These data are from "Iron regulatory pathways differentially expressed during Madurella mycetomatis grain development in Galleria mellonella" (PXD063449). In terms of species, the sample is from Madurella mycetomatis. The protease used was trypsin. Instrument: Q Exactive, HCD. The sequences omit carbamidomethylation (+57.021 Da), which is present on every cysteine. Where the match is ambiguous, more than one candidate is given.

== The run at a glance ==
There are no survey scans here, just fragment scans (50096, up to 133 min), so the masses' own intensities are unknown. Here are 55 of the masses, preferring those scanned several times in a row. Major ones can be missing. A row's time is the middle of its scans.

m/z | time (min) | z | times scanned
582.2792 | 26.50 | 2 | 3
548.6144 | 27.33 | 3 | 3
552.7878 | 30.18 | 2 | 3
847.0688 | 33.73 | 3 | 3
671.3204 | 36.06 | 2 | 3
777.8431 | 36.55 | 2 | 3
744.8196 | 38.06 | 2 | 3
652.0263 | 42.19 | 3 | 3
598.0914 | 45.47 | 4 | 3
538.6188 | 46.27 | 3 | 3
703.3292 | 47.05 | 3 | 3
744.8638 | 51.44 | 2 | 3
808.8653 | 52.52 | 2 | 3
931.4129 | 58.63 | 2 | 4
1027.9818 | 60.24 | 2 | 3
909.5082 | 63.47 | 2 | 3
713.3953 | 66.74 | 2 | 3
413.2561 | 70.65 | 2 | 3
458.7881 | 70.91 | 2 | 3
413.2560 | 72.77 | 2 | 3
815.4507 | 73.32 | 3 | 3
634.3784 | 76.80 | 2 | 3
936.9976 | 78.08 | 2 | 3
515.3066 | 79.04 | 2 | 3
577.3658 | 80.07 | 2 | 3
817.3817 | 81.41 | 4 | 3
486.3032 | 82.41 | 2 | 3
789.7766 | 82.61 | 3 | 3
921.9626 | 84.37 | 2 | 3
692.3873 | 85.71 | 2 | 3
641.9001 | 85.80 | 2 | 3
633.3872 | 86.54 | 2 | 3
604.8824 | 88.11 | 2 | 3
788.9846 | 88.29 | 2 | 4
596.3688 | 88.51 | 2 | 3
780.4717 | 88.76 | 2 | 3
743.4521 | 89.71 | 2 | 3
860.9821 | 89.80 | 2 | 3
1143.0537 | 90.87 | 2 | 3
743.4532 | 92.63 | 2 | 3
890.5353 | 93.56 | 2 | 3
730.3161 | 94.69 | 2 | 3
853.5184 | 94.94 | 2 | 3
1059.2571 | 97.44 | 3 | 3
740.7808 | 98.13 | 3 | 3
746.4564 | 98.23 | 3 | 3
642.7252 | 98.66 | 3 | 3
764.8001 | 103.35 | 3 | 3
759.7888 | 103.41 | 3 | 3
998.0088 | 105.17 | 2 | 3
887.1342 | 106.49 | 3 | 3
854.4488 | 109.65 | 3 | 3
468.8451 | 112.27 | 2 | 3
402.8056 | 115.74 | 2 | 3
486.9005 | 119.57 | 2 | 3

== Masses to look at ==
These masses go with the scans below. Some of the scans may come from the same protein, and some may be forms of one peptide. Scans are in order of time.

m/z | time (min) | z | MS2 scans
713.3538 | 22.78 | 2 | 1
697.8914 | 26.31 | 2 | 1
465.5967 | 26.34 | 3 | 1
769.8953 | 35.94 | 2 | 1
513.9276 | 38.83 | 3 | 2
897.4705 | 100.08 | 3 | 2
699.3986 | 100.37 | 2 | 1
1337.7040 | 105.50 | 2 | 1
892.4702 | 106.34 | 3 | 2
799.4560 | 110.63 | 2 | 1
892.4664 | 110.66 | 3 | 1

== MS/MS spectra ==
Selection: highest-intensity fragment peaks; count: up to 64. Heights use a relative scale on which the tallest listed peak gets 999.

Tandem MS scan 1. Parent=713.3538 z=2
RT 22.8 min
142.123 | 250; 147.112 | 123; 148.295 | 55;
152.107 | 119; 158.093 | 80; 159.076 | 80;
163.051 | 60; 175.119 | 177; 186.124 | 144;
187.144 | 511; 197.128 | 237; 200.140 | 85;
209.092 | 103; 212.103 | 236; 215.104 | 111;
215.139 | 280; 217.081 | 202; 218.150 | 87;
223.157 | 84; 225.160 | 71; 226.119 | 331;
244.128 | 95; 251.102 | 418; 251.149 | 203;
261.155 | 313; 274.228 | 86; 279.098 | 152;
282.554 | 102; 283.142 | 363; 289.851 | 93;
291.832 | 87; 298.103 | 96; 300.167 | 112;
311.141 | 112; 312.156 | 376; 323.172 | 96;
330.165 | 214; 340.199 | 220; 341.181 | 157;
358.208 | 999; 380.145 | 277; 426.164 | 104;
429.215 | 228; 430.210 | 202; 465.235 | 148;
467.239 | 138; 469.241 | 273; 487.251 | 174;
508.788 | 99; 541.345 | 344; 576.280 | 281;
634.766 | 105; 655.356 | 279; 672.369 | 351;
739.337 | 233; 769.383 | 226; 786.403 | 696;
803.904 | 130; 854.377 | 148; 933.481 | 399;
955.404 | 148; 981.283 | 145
Ion assignments:
mz,ion
358.208,y3
786.403,y7
187.144,a2
251.102,internal-DY-CO
933.481,y8
312.156,b3-H2O
283.142,internal-YF-CO
672.369,y6
261.155,y2
215.139,b2
380.145,internal-TDY
469.241,y4-H2O
197.128,b2-H2O
212.103,internal-PN
769.383,y7-NH3
340.199,y3-H2O
330.165,b3
217.081,internal-TD
487.251,y4
341.181,y3-NH3
279.098,internal-DY
186.124,internal-GK
467.239,y8²⁺
147.112,y1
300.167,internal-NGK
311.141,internal-YF
426.164,internal-DYF
244.128,y2-NH3
Matches:
* ITDYFNGKEPNK - 0.99

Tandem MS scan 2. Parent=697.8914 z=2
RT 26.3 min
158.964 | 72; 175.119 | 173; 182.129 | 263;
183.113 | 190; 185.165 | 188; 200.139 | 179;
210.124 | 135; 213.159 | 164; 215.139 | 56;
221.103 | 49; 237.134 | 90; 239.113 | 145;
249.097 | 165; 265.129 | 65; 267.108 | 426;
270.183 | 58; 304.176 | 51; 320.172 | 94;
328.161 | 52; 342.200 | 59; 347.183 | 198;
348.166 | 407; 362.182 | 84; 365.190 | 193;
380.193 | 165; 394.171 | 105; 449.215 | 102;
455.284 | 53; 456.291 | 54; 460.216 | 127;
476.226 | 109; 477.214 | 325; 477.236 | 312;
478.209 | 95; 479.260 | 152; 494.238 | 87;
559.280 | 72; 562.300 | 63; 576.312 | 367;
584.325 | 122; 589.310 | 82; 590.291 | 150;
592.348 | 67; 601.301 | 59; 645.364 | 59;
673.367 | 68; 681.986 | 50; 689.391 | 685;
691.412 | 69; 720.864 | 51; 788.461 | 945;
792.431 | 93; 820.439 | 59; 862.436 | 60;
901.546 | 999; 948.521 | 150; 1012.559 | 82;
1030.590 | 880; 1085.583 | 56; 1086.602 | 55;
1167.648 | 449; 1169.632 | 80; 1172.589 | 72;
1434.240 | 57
Ion assignments:
mz,ion
901.546,y9
788.461,y8
1030.590,y10
689.391,y7
1167.648,y11
267.108,internal-HE
348.166,b3-NH3
576.312,y6
477.214,b4-NH3
477.236,y5
347.183,b3-H2O
365.190,b3
185.165,internal-IV-CO
200.139,a2
175.119,y1
249.097,internal-HE-H2O
380.193,internal-HEI
213.159,internal-IV
479.260,internal-VHEI
590.291,b5-NH3
239.113,internal-HE-CO
210.124,b2-H2O
460.216,y5-NH3
584.325,y11²⁺
476.226,b4-H2O
237.134,internal-VH
494.238,b4
362.182,internal-HEI-H2O
1012.559,y10-H2O
589.310,b5-H2O
559.280,y6-NH3
342.200,internal-EIV
270.183,internal-LVG
455.284,internal-EIVL
Matches:
* QVHEIVLVGGSTR - 0.99

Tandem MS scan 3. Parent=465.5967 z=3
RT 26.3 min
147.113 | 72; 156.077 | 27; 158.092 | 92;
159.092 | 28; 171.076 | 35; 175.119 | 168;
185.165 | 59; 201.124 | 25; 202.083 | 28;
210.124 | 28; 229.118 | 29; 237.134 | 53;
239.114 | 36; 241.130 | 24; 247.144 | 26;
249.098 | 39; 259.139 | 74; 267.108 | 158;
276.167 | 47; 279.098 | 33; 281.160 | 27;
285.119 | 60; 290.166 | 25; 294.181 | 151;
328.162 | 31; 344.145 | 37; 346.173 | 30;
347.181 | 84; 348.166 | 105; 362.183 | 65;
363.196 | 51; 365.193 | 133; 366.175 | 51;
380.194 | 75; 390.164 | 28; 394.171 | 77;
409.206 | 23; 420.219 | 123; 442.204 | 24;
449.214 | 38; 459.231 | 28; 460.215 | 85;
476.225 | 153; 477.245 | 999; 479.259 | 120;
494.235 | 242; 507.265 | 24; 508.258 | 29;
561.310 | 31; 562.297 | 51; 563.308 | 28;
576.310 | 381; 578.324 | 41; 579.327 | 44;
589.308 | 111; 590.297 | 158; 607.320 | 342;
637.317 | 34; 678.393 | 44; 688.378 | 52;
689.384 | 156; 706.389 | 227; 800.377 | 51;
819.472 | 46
Same neutral mass as scan 2, in a different charge state and at about the same time. The peaks in common include scan 2's b3, b4, y1, y5 and y6.
Ion assignments:
mz,ion
477.245,y5
576.310,y6
607.320,b5
494.235,b4
706.389,b6
175.119,y1
267.108,internal-HE
590.297,b5-NH3
476.225,b4-H2O
365.193,b3
420.219,y4
479.259,internal-VHEI
589.308,b5-H2O
348.166,b3-NH3
158.092,y1-NH3
460.215,y5-NH3
347.181,b3-H2O
380.194,internal-HEI
259.139,y2-NH3
362.183,internal-HEI-H2O
237.134,internal-VH
688.378,b6-H2O
366.175,internal-VHE
363.196,y3
276.167,y2
819.472,b7
678.393,a6
579.327,a5
249.098,internal-HE-H2O
239.114,internal-HE-CO
346.173,y3-NH3
210.124,b2-H2O
202.083,internal-GGS
459.231,y5-H2O
Matches:
* QVHEIVLVGGSTR - 0.99

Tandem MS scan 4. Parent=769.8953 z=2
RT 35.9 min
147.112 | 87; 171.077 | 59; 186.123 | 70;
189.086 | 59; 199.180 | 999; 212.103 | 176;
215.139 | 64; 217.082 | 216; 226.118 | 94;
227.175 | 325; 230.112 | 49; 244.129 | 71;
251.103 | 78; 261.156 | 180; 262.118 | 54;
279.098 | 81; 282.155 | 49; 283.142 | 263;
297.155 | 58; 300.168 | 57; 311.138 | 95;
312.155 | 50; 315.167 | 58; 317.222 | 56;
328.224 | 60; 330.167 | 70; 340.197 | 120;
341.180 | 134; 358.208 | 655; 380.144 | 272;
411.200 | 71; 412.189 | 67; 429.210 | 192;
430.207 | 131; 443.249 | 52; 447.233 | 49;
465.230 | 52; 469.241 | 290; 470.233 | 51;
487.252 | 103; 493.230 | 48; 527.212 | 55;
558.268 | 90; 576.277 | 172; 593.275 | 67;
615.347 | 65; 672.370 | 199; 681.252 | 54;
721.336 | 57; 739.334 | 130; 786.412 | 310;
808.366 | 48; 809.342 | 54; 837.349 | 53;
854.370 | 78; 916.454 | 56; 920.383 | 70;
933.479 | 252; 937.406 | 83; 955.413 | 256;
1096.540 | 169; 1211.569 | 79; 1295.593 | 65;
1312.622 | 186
Against scan 1, the neutral mass is about 113.08 Da heavier. Shared peaks include that scan's y1, y2, y3, y4, y6, y7 and y8. Moved by the same mass: that scan's b2 to 328.224 (b3 here), b3 to 443.249 (b4 here).
Ion assignments:
mz,ion
199.180,a2
358.208,y3
227.175,b2
786.412,y7
469.241,y4-H2O
380.144,internal-TDY
283.142,internal-YF-CO
933.479,y8
217.082,internal-TD
672.370,y6
429.210,internal-NGKE
1312.622,y11
261.156,y2
212.103,internal-PN
1096.540,y9
341.180,y3-NH3
340.197,y3-H2O
487.252,y4
311.138,internal-YF
147.112,y1
279.098,internal-DY
1211.569,y10
251.103,internal-DY-CO
244.129,y2-NH3
330.167,internal-ITD
186.123,internal-GK
1295.593,y11-NH3
615.347,y5
215.139,internal-IT
328.224,b3
189.086,internal-TD-CO
315.167,internal-GKE
297.155,internal-GKE-H2O
300.168,internal-NGK
916.454,y8-NH3
527.212,internal-TDYF
262.118,internal-FN
443.249,b4
312.155,internal-ITD-H2O
447.233,internal-FNGK
493.230,internal-ITDY
Matches:
* LITDYFNGKEPNK - 0.99

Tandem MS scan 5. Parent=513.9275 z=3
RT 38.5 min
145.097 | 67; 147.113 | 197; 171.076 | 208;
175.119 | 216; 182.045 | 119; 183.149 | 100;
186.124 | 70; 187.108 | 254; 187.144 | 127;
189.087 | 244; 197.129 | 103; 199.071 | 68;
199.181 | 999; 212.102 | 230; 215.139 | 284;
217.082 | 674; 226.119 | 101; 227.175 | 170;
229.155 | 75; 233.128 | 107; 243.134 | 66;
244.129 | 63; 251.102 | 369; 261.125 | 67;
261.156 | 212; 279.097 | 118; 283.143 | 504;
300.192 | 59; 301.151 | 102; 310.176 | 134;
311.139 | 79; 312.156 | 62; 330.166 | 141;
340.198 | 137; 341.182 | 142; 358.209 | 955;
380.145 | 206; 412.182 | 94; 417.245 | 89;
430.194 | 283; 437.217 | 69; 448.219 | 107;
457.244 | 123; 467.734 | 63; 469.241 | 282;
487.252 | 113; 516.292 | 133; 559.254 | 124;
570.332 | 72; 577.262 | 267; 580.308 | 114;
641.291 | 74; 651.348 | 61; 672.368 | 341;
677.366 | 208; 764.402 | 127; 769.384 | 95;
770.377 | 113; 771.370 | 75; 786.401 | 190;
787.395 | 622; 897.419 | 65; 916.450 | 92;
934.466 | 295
Compared with scan 4, this peptide measures about 0.98 Da heavier. Shared peaks include scan 4's b2, y1, y2, y3, y4 and y6. Moved by the same mass: scan 4's y7 to 787.395, y8 to 934.466.
Ion assignments:
mz,ion
199.181,a2
358.209,y3
787.395,y7
672.368,y6
934.466,y8
430.194,internal-N[+0.9840]GKE
469.241,y4-H2O
261.156,y2
380.145,internal-TDY
147.113,y1
227.175,b2
341.182,y3-NH3
330.166,internal-ITD
340.198,y3-H2O
487.252,y4
448.219,internal-FN[+0.9840]GK
301.151,internal-N[+0.9840]GK
769.384,y7-H2O
916.450,y8-H2O
467.734,y8²⁺
244.129,y4²⁺
312.156,internal-ITD-H2O
Matches:
* LITDYFN[+0.9840]GKEPNK - 0.99

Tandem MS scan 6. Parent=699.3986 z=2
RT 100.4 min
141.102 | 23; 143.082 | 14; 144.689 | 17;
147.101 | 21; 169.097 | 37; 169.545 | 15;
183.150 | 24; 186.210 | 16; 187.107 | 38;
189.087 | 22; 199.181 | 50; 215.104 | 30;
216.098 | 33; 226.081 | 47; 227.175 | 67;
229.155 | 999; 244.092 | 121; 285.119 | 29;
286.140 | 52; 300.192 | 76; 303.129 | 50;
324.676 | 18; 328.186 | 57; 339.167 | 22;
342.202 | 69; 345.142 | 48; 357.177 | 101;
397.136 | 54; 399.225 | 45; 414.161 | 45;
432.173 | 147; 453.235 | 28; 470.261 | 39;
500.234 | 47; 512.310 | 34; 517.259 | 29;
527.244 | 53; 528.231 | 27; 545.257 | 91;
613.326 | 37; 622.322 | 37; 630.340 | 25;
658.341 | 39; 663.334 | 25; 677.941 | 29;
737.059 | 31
Ion assignments:
mz,ion
229.155,y2
432.173,b4
244.092,internal-NE
357.177,internal-NEI
545.257,b5
300.192,y3
342.202,internal-LLD
227.175,internal-IL
328.186,internal-LDV
527.244,b5-H2O
286.140,internal-DVA
199.181,internal-IL-CO
303.129,b3
345.142,internal-TNE
226.081,internal-NE-H2O
414.161,b4-H2O
399.225,internal-LDVA
470.261,internal-NEIL
658.341,b6
187.107,internal-DV-CO
169.097,internal-AP
216.098,internal-TN
215.104,internal-DV
517.259,a5
285.119,b3-H2O
528.231,b5-NH3
141.102,internal-AP-CO
189.087,b2
339.167,internal-NEI-H2O
Matches:
* STNEILLLDVAPL - 0.99

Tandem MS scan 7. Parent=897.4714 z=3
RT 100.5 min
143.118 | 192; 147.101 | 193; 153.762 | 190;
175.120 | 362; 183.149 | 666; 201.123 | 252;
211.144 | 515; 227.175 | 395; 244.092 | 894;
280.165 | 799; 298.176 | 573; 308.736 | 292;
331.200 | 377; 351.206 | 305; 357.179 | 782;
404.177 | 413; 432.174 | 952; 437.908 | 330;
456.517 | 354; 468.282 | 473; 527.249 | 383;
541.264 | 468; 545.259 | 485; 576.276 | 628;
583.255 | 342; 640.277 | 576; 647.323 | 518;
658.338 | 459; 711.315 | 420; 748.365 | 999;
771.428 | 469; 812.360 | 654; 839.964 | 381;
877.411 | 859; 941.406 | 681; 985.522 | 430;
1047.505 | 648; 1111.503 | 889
Ion assignments:
mz,ion
748.365,y8-CH4SO
432.174,b4
1111.503,y11
877.411,y9-CH4SO
280.165,internal-PLS-H2O
357.179,internal-NEI
941.406,y9
812.360,y8
1047.505,y11-CH4SO
576.276,y6-CH4SO
640.277,y6
298.176,internal-PLS
545.259,b5
468.282,internal-PLSLG
771.428,b7
658.338,b6
711.315,y7
404.177,a4
527.249,b5-H2O
583.255,y5
Matches:
* STNEILLLDVAPLSLGIETAGGMM[+15.9949]TK - 0.45
* STNEILLLDVAPLSLGIETAGGM[+15.9949]MTK - 0.45

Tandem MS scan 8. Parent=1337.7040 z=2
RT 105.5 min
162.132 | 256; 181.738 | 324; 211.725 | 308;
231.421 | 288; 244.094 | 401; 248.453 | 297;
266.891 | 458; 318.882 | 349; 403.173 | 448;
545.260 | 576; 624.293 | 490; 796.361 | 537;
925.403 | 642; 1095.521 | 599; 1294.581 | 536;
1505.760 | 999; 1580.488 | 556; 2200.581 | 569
Ion assignments:
mz,ion
1505.760,y15
925.403,y9
1095.521,y11
545.260,b5
796.361,y8
624.293,y6
244.094,internal-NE
Matches:
* STNEILLLDVAPLSLGIETAGGMMTK - 0.60

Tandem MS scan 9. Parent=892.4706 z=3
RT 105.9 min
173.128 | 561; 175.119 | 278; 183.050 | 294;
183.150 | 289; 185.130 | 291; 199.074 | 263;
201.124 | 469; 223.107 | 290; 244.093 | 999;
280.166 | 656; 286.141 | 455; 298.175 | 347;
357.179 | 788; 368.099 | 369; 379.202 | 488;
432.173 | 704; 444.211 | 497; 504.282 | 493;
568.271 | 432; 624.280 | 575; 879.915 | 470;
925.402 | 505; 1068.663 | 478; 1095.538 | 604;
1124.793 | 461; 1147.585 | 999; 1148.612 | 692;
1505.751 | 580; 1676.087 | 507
Ion assignments:
mz,ion
357.179,internal-NEI
432.173,b4
280.166,internal-PLS-H2O
1095.538,y11
1505.751,y15
624.280,y6
925.402,y9
379.202,y3
286.141,internal-DVA
298.175,internal-PLS
Matches:
* STNEILLLDVAPLSLGIETAGGMMTK at M+1 - 0.55

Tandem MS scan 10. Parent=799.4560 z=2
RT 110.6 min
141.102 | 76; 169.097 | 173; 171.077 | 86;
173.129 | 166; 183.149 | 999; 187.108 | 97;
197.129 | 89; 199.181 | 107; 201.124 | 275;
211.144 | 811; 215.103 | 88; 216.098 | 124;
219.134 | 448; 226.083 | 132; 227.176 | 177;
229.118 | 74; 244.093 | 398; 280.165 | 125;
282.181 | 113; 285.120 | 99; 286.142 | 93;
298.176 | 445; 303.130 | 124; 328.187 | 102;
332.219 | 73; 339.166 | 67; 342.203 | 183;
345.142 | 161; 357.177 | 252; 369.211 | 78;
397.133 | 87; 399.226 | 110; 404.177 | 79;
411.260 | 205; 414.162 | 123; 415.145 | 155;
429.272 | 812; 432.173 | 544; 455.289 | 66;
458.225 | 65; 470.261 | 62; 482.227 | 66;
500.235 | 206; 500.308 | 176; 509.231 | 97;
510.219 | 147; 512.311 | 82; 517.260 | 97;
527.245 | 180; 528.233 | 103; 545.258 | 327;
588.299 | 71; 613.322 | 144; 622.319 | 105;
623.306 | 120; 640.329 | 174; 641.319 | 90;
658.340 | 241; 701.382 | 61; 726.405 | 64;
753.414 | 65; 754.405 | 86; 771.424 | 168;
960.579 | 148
Relative to scan 6, the neutral mass is about 200.11 Da heavier. The peaks in common include scan 6's b3, b4, b5 and b6. Shifted by that mass: scan 6's y2 to 429.272 (y4 here), y3 to 500.308 (y5 here).
Ion assignments:
mz,ion
429.272,y4
432.173,b4
219.134,y2
298.176,internal-PLS
545.258,b5
201.124,y2-H2O
357.177,internal-NEI
658.340,b6
411.260,y4-H2O
342.203,internal-LLD
527.245,b5-H2O
500.308,y5
640.329,b6-H2O
771.424,b7
345.142,internal-TNE
415.145,b4-NH3
280.165,internal-PLS-H2O
303.130,b3
414.162,b4-H2O
282.181,internal-APL
399.226,internal-LDVA
528.233,b5-NH3
328.187,internal-LDV
285.120,b3-H2O
517.260,a5
286.142,internal-DVA
641.319,b6-NH3
754.405,b7-NH3
171.077,b2-H2O
404.177,a4
369.211,internal-APLS
332.219,y3
339.166,internal-NEI-H2O
455.289,internal-LLLD
458.225,internal-TNEI
753.414,b7-H2O
470.261,internal-NEIL
Matches:
* STNEILLLDVAPLSL - 0.99

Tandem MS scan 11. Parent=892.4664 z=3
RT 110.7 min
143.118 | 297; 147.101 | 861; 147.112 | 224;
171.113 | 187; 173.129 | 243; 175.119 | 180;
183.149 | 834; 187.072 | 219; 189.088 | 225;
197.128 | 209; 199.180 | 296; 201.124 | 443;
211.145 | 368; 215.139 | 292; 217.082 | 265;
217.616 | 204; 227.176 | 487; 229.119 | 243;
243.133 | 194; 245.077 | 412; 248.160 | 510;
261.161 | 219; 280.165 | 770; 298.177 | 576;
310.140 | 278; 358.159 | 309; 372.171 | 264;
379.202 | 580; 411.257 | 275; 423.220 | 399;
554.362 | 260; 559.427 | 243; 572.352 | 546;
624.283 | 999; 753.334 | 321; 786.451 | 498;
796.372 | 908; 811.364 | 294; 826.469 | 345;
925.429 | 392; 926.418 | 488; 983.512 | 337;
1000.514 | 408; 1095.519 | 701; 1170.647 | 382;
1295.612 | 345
Ion assignments:
mz,ion
624.283,y6
796.372,y8
280.165,internal-PLS-H2O
1095.519,y11
379.202,y3
298.177,internal-PLS
248.160,y2
1000.514,b9
925.429,y9
1170.647,b11
1295.612,y13
983.512,b9-NH3
358.159,internal-N[+0.9840]EI
189.088,b2
147.112,y1
Matches:
* STN[+0.9840]EILLLDVAPLSLGIETAGGMMTK - 0.90

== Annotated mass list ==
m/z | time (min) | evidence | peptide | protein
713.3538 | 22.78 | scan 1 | ITDYFNGKEPNK | Heat shock 70 kDa protein (A0A175WDC7)
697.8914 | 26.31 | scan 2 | QVHEIVLVGGSTR | Heat shock 70 kDa protein (A0A175WDC7)
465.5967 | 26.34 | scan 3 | QVHEIVLVGGSTR | Heat shock 70 kDa protein (A0A175WDC7)
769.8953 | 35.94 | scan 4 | LITDYFNGKEPNK | Heat shock 70 kDa protein (A0A175WDC7)
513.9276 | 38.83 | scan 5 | LITDYFN[+0.9840]GKEPNK | Heat shock 70 kDa protein (A0A175WDC7)
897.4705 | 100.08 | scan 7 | STNEILLLDVAPLSLGIETAGGMM[+15.9949]TK (site uncertain) | Heat shock 70 kDa protein (A0A175WDC7)
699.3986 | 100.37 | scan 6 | STNEILLLDVAPL | Heat shock 70 kDa protein (A0A175WDC7)
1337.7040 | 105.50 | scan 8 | STNEILLLDVAPLSLGIETAGGMMTK (uncertain) | Heat shock 70 kDa protein (A0A175WDC7), if the peptide is right
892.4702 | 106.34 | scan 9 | STNEILLLDVAPLSLGIETAGGMMTK at M+1 (uncertain) | Heat shock 70 kDa protein (A0A175WDC7), if the peptide is right
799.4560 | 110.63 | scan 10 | STNEILLLDVAPLSL | Heat shock 70 kDa protein (A0A175WDC7)
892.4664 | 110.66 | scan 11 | STN[+0.9840]EILLLDVAPLSLGIETAGGMMTK | Heat shock 70 kDa protein (A0A175WDC7)

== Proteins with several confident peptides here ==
- Scans 1, 2, 3, 4, 5, 6, 7, 10 and 11: 6 peptides of Heat shock 70 kDa protein (MMYC01_202034, A0A175WDC7). These scans cover residues 318-330, 337-349 and 376-401 of its 639 residues. Scans 8 and 9 may belong here too.